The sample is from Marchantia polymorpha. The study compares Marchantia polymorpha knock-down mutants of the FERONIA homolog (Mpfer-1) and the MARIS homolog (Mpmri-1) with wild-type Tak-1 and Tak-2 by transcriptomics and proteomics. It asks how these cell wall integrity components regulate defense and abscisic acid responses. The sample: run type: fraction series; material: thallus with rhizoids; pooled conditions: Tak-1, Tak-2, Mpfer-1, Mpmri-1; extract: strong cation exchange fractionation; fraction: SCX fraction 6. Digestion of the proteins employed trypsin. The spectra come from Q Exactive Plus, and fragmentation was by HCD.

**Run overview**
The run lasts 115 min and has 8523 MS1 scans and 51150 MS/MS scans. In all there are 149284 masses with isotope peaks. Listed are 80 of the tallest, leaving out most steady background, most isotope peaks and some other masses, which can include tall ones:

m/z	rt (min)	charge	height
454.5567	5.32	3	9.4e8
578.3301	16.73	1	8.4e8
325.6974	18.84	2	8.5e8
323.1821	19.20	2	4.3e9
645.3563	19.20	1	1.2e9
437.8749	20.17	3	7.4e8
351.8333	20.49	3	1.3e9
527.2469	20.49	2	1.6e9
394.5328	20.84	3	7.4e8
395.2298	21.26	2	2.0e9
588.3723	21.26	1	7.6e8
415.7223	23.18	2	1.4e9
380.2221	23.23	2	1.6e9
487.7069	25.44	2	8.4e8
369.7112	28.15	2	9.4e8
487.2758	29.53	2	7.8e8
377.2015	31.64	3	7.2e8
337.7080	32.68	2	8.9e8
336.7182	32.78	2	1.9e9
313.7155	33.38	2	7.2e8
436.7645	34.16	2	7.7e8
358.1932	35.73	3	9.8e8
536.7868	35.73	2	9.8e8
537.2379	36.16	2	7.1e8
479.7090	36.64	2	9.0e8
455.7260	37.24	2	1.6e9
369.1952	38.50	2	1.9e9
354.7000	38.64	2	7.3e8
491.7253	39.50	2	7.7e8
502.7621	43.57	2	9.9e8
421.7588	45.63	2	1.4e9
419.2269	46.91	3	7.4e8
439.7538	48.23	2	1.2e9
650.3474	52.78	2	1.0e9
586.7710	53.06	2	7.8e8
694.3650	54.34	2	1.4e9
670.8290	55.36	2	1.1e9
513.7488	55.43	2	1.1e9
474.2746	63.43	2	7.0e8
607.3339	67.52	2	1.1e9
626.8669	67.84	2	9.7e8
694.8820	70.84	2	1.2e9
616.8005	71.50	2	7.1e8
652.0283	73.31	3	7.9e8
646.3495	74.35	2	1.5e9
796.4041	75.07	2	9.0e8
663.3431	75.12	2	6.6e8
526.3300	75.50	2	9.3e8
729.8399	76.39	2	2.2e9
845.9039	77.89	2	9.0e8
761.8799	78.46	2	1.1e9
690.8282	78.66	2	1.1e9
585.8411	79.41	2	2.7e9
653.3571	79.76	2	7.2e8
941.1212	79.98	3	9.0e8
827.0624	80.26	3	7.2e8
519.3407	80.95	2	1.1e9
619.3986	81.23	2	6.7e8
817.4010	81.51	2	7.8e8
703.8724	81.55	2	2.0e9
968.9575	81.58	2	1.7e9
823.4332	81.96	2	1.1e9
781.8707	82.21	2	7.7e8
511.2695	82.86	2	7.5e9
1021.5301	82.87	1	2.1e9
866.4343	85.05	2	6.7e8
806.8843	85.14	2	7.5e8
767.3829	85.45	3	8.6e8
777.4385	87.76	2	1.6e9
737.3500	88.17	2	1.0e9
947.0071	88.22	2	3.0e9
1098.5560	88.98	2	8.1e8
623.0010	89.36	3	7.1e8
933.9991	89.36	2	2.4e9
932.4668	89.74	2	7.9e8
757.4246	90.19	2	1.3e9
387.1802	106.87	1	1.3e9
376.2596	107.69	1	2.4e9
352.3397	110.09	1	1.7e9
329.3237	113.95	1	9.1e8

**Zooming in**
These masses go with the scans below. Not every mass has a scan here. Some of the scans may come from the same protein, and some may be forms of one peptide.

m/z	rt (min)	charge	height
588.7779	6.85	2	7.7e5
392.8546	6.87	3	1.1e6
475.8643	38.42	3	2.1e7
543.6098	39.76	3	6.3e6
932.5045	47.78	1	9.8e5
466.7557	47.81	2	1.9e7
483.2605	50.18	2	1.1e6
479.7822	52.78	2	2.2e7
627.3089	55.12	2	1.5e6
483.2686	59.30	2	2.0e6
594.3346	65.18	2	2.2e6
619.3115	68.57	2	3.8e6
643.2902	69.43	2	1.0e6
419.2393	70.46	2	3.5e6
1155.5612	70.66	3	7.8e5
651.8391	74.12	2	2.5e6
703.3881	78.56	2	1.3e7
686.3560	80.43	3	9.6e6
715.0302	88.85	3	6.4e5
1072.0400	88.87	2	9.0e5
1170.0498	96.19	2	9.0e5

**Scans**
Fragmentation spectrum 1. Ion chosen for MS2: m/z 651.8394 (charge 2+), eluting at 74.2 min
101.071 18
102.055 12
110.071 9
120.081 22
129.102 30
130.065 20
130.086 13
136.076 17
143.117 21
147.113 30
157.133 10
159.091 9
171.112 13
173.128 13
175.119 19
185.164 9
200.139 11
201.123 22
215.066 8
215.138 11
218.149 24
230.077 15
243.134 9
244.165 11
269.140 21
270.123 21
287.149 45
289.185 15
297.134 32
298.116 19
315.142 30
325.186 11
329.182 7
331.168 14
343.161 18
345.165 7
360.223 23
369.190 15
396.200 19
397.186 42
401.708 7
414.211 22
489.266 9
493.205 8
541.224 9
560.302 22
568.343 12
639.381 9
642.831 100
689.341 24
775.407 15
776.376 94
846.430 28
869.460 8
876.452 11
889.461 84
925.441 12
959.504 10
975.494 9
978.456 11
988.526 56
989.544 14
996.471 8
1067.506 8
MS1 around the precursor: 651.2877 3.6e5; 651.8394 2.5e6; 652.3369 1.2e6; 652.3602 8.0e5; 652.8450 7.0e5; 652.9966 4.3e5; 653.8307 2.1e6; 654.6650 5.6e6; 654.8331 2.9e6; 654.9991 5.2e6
Peptide matches:
#1 QWVLSEAEAAAK - very strong, 99%
Interpreted peaks: 147.11: y1, 218.15: y2, 289.19: y3, 360.22: y4, 489.27: y5, 560.30: y6, 689.34: y7, 776.38: y8, 889.46: y9, 988.53: y10, 315.14: b2, 414.21: b3, 129.10: y1-H2O, 130.09: y1-NH3, 200.14: y2-H2O, 201.12: y2-NH3, 297.13: b2-H2O, 298.12: b2-NH3, 396.20: b3-H2O, 397.19: b3-NH3, 925.44: b8-H2O, 996.47: b9-H2O, 1067.51: b10-H2O, 101.07: a1, 287.15: a2, 642.83: parent-H2O 2+, 343.16: int. AEAA, 102.06: E immonium, 159.09: W immonium

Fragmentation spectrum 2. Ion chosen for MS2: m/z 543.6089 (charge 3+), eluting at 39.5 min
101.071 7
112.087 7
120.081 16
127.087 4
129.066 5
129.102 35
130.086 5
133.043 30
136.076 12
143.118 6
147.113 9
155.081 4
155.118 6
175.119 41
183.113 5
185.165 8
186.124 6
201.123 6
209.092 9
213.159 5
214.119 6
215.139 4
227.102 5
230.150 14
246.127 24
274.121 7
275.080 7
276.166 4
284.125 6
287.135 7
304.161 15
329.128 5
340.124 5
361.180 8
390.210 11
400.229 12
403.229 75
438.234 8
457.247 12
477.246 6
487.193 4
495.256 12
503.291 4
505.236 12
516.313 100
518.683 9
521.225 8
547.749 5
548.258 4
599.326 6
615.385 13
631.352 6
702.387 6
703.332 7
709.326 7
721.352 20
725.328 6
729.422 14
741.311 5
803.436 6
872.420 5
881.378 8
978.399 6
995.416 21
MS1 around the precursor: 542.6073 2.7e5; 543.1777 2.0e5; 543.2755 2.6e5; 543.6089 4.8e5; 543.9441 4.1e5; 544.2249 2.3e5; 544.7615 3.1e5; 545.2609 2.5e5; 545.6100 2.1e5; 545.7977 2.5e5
Peptide matches: not identified

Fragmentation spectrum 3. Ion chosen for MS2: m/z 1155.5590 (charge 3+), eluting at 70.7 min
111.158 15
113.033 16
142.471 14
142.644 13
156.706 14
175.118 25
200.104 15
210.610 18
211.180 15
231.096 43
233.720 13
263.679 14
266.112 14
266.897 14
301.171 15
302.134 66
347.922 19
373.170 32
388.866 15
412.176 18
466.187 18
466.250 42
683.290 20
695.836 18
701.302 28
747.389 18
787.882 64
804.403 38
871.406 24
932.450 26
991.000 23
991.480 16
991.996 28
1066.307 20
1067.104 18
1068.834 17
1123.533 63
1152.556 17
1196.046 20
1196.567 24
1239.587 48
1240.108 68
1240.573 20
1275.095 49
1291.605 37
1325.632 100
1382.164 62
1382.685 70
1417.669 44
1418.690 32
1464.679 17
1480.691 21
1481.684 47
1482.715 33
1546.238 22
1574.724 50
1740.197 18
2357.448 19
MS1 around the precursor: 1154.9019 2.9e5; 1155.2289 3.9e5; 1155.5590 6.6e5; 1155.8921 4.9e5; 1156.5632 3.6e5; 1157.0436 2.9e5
Peptide matches:
#1 TEAAEQALTASSAQQLSTTPSVTSGNQGPPSPGHR with an M+1 precursor - strong, 90%
Interpreted peaks: 175.12: y1, 466.25: y4, 747.39: y7, 804.40: y8, 1291.61: y13, 695.84: y14 2+, 1574.72: y16, 787.88: y16 2+, 932.45: y19 2+, 1152.56: y23 2+, 1239.59: y25 2+, 1275.10: y26 2+, 1325.63: y27 2+, 1382.16: y28 2+, 1417.67: y29 2+, 1546.24: y31 2+, 231.10: b2, 302.13: b3, 373.17: b4, 701.30: b7, 683.29: b7-H2O, 200.10: int. QA

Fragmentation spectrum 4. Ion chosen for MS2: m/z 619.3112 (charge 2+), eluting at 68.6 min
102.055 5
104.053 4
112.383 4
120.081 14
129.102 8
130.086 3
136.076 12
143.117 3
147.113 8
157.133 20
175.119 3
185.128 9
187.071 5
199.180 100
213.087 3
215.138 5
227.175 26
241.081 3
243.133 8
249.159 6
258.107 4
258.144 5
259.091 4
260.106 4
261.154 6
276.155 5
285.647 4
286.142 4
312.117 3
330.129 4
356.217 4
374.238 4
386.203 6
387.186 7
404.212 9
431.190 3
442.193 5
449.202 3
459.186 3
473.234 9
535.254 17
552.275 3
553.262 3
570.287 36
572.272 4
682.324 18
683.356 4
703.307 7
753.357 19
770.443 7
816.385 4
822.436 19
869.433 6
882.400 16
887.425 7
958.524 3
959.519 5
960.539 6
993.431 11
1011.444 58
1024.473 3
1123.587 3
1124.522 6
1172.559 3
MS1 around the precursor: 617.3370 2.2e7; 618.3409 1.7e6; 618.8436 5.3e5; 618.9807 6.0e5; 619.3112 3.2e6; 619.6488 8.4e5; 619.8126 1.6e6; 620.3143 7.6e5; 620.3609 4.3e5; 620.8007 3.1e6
Peptide matches:
#1 LIEEAFMQEK - very strong, 99%
Interpreted peaks: 147.11: y1, 276.16: y2, 404.21: y3, 535.25: y4, 682.32: y5, 753.36: y6, 882.40: y7, 1011.44: y8, 1124.52: y9, 227.18: b2, 356.22: b3, 129.10: y1-H2O, 130.09: y1-NH3, 258.14: y2-H2O, 386.20: y3-H2O, 387.19: y3-NH3, 993.43: y8-H2O, 199.18: a2, 215.14: int. IE-CO, 241.08: int. EE-H2O, 243.13: int. IE, 258.11: int. QE, 259.09: int. EE, 260.11: int. MQ, 312.12: int. EEA-H2O, 330.13: int. EEA, 102.06: E immonium, 104.05: M immonium, 120.08: F immonium
Probably mixed in: DKAEQMIAVGELPPDNK/3 at m/z 618.98, with 261.15: y2, 473.23: y4, 570.29: y5, 703.31: b6, 816.39: b7, 869.43: y8, 887.43: b8, 1172.56: b11

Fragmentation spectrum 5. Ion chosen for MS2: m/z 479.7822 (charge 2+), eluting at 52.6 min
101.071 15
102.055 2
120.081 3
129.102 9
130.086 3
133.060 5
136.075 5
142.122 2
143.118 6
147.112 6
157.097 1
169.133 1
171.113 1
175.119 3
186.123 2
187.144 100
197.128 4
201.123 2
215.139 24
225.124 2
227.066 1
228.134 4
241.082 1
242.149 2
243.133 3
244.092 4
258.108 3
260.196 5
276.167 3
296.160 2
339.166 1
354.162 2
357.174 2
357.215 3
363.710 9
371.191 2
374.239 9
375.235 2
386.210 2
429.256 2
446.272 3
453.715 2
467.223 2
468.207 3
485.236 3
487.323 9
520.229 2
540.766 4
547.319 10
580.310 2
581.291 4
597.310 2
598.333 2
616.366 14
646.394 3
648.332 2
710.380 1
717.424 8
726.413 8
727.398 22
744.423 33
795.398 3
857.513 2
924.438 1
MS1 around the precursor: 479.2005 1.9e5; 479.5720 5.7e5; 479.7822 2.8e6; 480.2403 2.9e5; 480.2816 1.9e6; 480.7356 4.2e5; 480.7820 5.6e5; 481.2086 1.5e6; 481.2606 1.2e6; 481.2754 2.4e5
Peptide matches:
#1 TLQELNLK - very strong, 99%
Interpreted peaks: 147.11: y1, 260.20: y2, 374.24: y3, 487.32: y4, 616.37: y5, 744.42: y6, 857.51: y7, 429.26: y7 2+, 215.14: b2, 129.10: y1-H2O, 130.09: y1-NH3, 357.22: y3-NH3, 726.41: y6-H2O, 727.40: y6-NH3, 363.71: y6-H2O 2+, 197.13: b2-H2O, 187.14: a2, 225.12: int. EL-H2O, 228.13: int. LN, 242.15: int. LQ, 243.13: int. EL, 258.11: int. QE, 371.19: int. LQE, 485.24: int. QELN, 101.07: Q immonium, 102.06: E immonium
Probably mixed in: DQLGVEFKDETR/3 at m/z 479.57, with 175.12: y1, 244.09: b2, 276.17: y2, 357.17: b3, 648.33: y5, 795.40: y6, 924.44: y7

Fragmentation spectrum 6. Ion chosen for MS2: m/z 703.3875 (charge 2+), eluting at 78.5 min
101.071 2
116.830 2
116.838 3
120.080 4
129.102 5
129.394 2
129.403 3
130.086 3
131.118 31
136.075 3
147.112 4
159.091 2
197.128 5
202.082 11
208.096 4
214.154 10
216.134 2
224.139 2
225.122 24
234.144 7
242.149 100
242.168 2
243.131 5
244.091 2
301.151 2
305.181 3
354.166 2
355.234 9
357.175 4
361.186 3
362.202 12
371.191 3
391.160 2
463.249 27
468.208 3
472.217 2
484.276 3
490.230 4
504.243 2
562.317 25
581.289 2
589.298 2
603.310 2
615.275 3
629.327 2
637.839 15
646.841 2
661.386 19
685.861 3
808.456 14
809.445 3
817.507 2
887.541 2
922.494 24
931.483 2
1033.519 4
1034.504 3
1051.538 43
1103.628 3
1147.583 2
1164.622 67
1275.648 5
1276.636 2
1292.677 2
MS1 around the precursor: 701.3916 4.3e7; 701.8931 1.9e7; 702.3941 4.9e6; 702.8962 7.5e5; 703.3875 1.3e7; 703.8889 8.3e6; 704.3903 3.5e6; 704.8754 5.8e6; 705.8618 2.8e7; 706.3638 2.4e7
Peptide matches:
#1 IQIENFVVTGASK - very strong, 99%
Interpreted peaks: 147.11: y1, 234.14: y2, 305.18: y3, 362.20: y4, 463.25: y5, 562.32: y6, 661.39: y7, 808.46: y8, 922.49: y9, 1051.54: y10, 1164.62: y11, 1292.68: y12, 646.84: y12 2+, 242.15: b2, 355.23: b3, 484.28: b4, 129.10: y1-H2O, 130.09: y1-NH3, 216.13: y2-H2O, 1033.52: y10-H2O, 1034.50: y10-NH3, 1275.65: y12-NH3, 637.84: y12-H2O 2+, 224.14: b2-H2O, 225.12: b2-NH3, 581.29: b5-NH3, 214.15: a2, 243.13: int. IE, 244.09: int. EN, 357.18: int. IEN, 361.19: int. NFV, 371.19: int. QIE, 391.16: int. ENF, 490.23: int. ENFV, 504.24: int. IENF, 101.07: Q immonium, 120.08: F immonium

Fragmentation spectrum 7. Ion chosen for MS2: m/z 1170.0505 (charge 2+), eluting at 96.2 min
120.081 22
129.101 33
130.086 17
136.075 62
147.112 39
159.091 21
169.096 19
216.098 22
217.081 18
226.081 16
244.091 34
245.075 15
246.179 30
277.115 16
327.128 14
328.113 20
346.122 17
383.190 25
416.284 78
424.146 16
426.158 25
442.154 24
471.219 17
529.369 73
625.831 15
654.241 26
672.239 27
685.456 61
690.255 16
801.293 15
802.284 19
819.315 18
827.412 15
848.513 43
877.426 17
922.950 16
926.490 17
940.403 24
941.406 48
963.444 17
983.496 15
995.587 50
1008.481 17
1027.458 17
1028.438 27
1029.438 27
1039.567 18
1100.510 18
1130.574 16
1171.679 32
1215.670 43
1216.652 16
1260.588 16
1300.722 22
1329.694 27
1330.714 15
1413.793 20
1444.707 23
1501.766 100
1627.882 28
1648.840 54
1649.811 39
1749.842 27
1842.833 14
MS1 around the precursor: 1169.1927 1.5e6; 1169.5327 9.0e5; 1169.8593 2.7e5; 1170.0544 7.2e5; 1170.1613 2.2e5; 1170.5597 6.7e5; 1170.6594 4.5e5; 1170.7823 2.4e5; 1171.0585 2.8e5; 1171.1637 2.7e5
Peptide matches:
#1 ENTDETFGDNGYFYGVLGLVK with an M+1 precursor - very strong, 98%
Interpreted peaks: 147.11: y1, 246.18: y2, 416.28: y4, 529.37: y5, 685.46: y7, 848.51: y8, 995.59: y9, 1215.67: y11, 1501.77: y14, 1648.84: y15, 244.09: b2, 690.26: b6, 129.10: y1-H2O, 130.09: y1-NH3, 226.08: b2-H2O, 327.13: b3-H2O, 328.11: b3-NH3, 442.15: b4-H2O, 672.24: b6-H2O, 819.32: b7-H2O, 216.10: a2, 217.08: int. TD, 245.08: int. DE, 346.12: int. TDE, 120.08: F immonium, 136.08: Y immonium

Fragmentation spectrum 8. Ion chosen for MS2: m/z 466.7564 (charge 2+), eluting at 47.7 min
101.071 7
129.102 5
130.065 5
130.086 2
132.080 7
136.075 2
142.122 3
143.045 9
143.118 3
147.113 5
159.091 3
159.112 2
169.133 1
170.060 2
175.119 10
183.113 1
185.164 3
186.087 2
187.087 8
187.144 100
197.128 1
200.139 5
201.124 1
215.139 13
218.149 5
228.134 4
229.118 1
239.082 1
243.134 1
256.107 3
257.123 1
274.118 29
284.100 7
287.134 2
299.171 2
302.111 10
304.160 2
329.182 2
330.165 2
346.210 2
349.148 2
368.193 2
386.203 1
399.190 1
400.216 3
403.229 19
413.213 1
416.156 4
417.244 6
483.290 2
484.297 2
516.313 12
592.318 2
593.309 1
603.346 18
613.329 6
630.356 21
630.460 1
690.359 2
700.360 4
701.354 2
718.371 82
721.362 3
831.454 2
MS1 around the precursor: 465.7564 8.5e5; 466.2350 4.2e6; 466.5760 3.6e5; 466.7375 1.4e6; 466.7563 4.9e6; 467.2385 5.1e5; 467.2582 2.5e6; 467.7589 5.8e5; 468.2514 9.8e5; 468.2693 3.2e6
Peptide matches:
#1 TIDSVLER - very strong, 99%
Interpreted peaks: 175.12: y1, 304.16: y2, 417.24: y3, 516.31: y4, 603.35: y5, 718.37: y6, 831.45: y7, 215.14: b2, 330.17: b3, 287.13: y2-NH3, 400.22: y3-NH3, 700.36: y6-H2O, 197.13: b2-H2O, 399.19: b4-H2O, 187.14: a2, 201.12: int. ID-CO, 229.12: int. ID, 243.13: int. LE
Probably mixed in: DWNIGQAK/2 at m/z 466.24, with 147.11: y1, 218.15: y2, 302.11: b2, 346.21: y3, 403.23: y4, 416.16: b3, 630.36: y6

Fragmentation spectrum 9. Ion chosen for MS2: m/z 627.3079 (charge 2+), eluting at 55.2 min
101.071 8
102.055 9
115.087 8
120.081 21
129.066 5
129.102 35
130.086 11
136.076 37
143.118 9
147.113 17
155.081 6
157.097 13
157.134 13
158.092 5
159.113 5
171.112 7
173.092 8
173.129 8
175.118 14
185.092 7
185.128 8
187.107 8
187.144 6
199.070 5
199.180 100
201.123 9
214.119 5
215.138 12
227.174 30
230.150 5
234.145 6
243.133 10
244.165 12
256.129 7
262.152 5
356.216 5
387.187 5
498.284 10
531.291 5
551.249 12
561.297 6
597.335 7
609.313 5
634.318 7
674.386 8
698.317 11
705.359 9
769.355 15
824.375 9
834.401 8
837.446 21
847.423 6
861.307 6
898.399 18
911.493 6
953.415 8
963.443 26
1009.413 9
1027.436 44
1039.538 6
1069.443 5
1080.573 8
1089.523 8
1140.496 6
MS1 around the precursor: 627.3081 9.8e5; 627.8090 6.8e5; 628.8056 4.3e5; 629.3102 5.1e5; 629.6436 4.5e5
Relative to scan 4, the neutral mass is about 15.99 Da heavier. Shared peaks include that scan's b2, b3 and y1. Shifted by that mass: scan 4's y4 to 551.25, y5 to 698.32, y6 to 769.36, y7 to 898.40, y8 to 1027.44.
Peptide matches:
#1 LIEEAFM[+15.9949]QEK - very strong, 99%
Interpreted peaks: 147.11: y1, 551.25: y4, 698.32: y5, 769.36: y6, 898.40: y7, 1027.44: y8, 227.17: b2, 356.22: b3, 129.10: y1-H2O, 130.09: y1-NH3, 387.19: y3-NH3, 634.32: y5-CH4SO, 705.36: y6-CH4SO, 834.40: y7-CH4SO, 963.44: y8-CH4SO, 199.18: a2, 101.07: Q immonium, 102.06: E immonium, 120.08: F immonium

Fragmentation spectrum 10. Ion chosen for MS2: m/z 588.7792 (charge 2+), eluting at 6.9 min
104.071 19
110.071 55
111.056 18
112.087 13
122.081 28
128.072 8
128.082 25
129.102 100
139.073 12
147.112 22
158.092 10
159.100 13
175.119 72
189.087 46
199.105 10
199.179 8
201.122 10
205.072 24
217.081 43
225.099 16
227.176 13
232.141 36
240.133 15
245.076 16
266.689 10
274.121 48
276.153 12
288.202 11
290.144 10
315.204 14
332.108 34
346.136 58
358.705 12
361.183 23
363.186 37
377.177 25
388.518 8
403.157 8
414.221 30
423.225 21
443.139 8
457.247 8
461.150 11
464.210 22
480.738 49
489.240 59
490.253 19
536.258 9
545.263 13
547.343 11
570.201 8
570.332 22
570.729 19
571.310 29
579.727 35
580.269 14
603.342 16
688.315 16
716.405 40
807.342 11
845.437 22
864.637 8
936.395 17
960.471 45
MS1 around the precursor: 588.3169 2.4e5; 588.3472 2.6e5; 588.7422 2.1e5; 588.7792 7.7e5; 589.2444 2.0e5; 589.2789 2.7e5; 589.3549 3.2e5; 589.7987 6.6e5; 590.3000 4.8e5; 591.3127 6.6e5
Peptide matches:
#1 SEDEKVQEGR - very strong, 99%
Interpreted peaks: 175.12: y1, 232.14: y2, 361.18: y3, 489.24: y4, 716.41: y6, 358.71: y6 2+, 845.44: y7, 423.23: y7 2+, 960.47: y8, 480.74: y8 2+, 545.26: y9 2+, 217.08: b2, 332.11: b3, 461.15: b4, 688.32: b6, 158.09: y1-NH3, 414.22: y7-H2O 2+, 536.26: y9-H2O 2+, 443.14: b4-H2O, 464.21: b8-H2O 2+, 189.09: a2, 580.27: parent-NH3 2+, 245.08: int. ED, 112.09: R-NH3 immonium

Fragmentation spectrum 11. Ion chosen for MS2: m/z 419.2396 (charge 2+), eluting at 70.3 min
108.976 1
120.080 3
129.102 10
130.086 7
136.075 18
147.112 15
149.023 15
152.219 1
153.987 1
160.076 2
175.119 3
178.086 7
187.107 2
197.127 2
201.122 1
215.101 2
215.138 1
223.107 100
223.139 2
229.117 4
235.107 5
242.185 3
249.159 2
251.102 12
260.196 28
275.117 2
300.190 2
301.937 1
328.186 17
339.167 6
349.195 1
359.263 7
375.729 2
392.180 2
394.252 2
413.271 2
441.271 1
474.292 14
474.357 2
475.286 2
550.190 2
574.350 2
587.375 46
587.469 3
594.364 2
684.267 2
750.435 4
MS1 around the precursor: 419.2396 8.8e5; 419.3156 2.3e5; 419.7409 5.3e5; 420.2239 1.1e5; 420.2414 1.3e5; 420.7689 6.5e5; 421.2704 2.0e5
Peptide matches:
#1 SYLDVLK - very strong, 99%
Interpreted peaks: 147.11: y1, 260.20: y2, 359.26: y3, 474.29: y4, 587.38: y5, 750.44: y6, 251.10: b2, 129.10: y1-H2O, 130.09: y1-NH3, 242.19: y2-H2O, 223.11: a2, 187.11: int. DV-CO, 201.12: int. LD-CO, 215.10: int. DV, 229.12: int. LD, 328.19: int. LDV, 392.18: int. YLD, 441.27: int. LDVL, 136.08: Y immonium

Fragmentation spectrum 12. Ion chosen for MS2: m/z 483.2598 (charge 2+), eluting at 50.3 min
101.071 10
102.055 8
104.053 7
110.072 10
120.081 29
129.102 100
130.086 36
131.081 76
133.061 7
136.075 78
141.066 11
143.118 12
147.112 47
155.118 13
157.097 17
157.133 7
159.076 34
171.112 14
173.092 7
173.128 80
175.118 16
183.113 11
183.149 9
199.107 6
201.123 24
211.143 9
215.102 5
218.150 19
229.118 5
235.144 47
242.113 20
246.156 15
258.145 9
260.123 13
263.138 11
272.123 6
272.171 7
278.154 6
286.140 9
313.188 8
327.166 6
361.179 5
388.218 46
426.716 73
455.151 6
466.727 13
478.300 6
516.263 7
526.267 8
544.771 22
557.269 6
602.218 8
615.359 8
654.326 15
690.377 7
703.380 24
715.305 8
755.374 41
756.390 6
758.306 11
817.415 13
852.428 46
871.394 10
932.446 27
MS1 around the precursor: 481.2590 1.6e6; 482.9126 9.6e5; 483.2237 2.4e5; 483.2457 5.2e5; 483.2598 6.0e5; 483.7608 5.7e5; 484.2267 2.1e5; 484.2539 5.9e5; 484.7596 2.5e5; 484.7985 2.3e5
Peptide matches:
#1 IPTQTFMK - very strong, 99%
Interpreted peaks: 147.11: y1, 278.15: y2, 526.27: y4, 654.33: y5, 755.37: y6, 852.43: y7, 426.72: y7 2+, 211.14: b2, 129.10: y1-H2O, 130.09: y1-NH3, 183.15: a2, 327.17: int. PTQ, 101.07: Q immonium, 104.05: M immonium, 120.08: F immonium

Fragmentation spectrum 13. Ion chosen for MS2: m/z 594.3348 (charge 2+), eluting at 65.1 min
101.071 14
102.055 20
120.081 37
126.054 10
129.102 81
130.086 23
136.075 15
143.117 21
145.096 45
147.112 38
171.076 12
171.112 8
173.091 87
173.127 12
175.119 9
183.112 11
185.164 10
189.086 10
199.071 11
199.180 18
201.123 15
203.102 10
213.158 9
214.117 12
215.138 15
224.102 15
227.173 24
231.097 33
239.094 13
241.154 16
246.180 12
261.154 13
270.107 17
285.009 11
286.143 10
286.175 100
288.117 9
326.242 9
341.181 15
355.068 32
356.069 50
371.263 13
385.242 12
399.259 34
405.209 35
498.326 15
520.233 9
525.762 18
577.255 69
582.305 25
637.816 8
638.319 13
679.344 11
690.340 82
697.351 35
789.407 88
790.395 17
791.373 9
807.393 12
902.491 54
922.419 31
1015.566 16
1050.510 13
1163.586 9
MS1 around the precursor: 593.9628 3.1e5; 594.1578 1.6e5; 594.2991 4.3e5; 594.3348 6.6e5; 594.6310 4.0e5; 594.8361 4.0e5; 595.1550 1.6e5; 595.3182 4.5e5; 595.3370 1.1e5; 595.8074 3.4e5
Peptide matches:
#1 TALLVIGDGSNK - very strong, 99%
Interpreted peaks: 147.11: y1, 261.15: y2, 405.21: y4, 520.23: y5, 577.26: y6, 690.34: y7, 789.41: y8, 902.49: y9, 1015.57: y10, 173.09: b2, 286.18: b3, 399.26: b4, 498.33: b5, 129.10: y1-H2O, 130.09: y1-NH3, 145.10: a2, 371.26: a4, 143.12: int. IG-CO, 171.11: int. IG, 185.16: int. LV-CO, 199.18: int. LL-CO, 213.16: int. LV, 227.17: int. LL, 326.24: int. LLV

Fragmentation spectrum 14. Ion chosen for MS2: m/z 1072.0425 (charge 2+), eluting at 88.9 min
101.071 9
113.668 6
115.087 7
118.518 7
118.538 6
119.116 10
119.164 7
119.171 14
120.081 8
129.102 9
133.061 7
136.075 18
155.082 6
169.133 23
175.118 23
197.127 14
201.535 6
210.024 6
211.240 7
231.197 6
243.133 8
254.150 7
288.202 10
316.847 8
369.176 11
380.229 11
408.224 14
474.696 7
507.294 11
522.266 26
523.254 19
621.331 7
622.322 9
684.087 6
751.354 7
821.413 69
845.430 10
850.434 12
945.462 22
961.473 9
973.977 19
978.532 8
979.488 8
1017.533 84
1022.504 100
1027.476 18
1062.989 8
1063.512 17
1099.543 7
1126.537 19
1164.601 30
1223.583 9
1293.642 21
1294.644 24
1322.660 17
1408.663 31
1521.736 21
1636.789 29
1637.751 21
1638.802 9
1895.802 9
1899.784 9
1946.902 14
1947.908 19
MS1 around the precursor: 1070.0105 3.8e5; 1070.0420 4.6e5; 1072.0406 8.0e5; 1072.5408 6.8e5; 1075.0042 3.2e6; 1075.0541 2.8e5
Peptide matches:
#1 VPGPGVDIDEFPVPSGYELR - very strong, 99%
Interpreted peaks: 175.12: y1, 288.20: y2, 821.41: y7, 1017.53: y9, 1164.60: y10, 1293.64: y11, 1408.66: y12, 1521.74: y13, 1636.79: y14, 945.46: y17 2+, 973.98: y18 2+, 1022.50: y19 2+, 197.13: b2, 254.15: b3, 408.22: b5, 507.29: b6, 622.32: b7, 850.43: b9, 1126.54: b11, 1223.58: b12, 1322.66: b13, 961.47: b10-H2O, 169.13: a2, 380.23: a5, 1063.51: parent-NH3 2+, 155.08: int. PG, 243.13: int. EL, 369.18: int. PGVD, 120.08: F immonium, 136.08: Y immonium, 1294.64: y11 isotope

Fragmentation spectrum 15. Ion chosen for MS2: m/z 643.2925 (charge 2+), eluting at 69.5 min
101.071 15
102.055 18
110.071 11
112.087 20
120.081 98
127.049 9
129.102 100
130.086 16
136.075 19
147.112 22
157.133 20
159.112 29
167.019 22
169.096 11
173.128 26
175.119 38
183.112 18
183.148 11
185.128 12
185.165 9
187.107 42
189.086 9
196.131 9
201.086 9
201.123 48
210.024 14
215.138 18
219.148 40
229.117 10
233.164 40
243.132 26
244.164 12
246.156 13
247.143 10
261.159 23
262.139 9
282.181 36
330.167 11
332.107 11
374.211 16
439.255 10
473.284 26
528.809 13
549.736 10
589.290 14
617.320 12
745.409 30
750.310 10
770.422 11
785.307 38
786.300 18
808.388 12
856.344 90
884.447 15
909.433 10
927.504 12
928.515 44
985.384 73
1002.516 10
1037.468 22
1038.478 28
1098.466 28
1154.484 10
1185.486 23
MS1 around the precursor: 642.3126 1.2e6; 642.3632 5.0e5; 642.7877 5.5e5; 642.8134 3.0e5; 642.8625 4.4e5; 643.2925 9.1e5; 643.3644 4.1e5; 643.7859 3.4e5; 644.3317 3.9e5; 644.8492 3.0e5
Peptide matches: unknown

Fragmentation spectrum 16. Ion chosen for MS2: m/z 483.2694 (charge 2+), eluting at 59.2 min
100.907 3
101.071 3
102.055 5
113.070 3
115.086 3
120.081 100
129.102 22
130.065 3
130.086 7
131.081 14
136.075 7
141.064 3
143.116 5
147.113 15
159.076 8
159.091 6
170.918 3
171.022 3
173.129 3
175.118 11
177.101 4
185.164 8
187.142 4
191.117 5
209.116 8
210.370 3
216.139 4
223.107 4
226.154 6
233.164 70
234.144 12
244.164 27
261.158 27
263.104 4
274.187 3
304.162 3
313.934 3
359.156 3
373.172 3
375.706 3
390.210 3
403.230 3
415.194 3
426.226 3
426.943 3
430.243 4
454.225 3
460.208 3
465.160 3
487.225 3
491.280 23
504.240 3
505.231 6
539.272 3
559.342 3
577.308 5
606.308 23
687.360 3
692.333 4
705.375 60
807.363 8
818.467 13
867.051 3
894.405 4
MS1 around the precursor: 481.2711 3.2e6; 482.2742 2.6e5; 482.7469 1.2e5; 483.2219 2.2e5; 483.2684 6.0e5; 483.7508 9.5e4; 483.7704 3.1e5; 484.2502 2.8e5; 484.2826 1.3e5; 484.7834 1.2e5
Peptide matches:
#1 FLVDSGLSK - very strong, 99%
Interpreted peaks: 147.11: y1, 234.14: y2, 491.28: y5, 606.31: y6, 705.38: y7, 818.47: y8, 261.16: b2, 129.10: y1-H2O, 130.09: y1-NH3, 687.36: y7-H2O, 233.16: a2, 359.16: int. VDSG, 373.17: int. DSGL, 120.08: F immonium

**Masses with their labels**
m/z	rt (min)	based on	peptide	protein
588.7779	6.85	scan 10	SEDEKVQEGR	Uncharacterized protein (A0A176VYF8)
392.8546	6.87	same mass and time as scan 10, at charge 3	SEDEKVQEGR	Uncharacterized protein (A0A176VYF8)
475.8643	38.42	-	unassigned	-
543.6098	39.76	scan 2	unassigned	-
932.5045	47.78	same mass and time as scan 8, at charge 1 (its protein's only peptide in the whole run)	TIDSVLER	Uncharacterized protein (A0AAF6BFZ8) (rests on one peptide)
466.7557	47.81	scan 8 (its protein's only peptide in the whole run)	TIDSVLER	Uncharacterized protein (A0AAF6BFZ8) (rests on one peptide)
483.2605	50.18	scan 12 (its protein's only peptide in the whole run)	IPTQTFMK	Beta-carotene isomerase D27-like C-terminal domain-containing protein (A0A2R6XGG2) (rests on one peptide)
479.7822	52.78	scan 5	TLQELNLK	CREG-like beta-barrel domain-containing protein (A0AAF6AQ98)
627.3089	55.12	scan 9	LIEEAFM[+15.9949]QEK	DUF7906 domain-containing protein (A0A176WPR9)
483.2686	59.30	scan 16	FLVDSGLSK	LysM domain-containing protein (A0A176WD33)
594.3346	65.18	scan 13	TALLVIGDGSNK	Peptidase S9 prolyl oligopeptidase catalytic domain-containing protein (A0AAF6AZU9)
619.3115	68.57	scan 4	LIEEAFMQEK	DUF7906 domain-containing protein (A0A176WPR9)
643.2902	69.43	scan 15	unassigned	-
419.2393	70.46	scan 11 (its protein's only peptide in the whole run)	SYLDVLK	Uncharacterized protein (A0AAF6BB58) (rests on one peptide)
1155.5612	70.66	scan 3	TEAAEQALTASSAQQLSTTPSVTSGNQGPPSPGHR with an M+1 precursor	Uncharacterized protein (A0A176VYF8)
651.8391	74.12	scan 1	QWVLSEAEAAAK	Uncharacterized protein (A0A176VYF8)
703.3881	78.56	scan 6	IQIENFVVTGASK	Peptidase S9 prolyl oligopeptidase catalytic domain-containing protein (A0AAF6AZU9)
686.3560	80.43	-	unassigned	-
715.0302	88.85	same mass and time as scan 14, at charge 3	VPGPGVDIDEFPVPSGYELR	LysM domain-containing protein (A0A176WD33)
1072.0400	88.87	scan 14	VPGPGVDIDEFPVPSGYELR	LysM domain-containing protein (A0A176WD33)
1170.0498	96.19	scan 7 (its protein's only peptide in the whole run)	ENTDETFGDNGYFYGVLGLVK with an M+1 precursor	Uncharacterized protein (A0AAF6BB58) (rests on one peptide)

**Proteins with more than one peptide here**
- Scans 1, 3 and 10: 3 peptides of Uncharacterized protein (AXG93_2931s1590, A0A176VYF8). These scans cover residues 74-85, 94-128 and 148-157 of its 317 residues.
- Scans 6 and 13: 2 peptides of Peptidase S9 prolyl oligopeptidase catalytic domain-containing protein (Mp_3g11870, A0AAF6AZU9). These scans cover residues 99-110 and 206-218 of its 548 residues.
- Scans 7 and 11: 2 peptides of Uncharacterized protein (Mp_4g18160, A0AAF6BB58). These scans cover residues 115-121 and 168-188 of its 422 residues.
- Scans 14 and 16: 2 peptides of LysM domain-containing protein (AXG93_857s1370, A0A176WD33). These scans cover residues 330-349 and 546-554 of its 613 residues.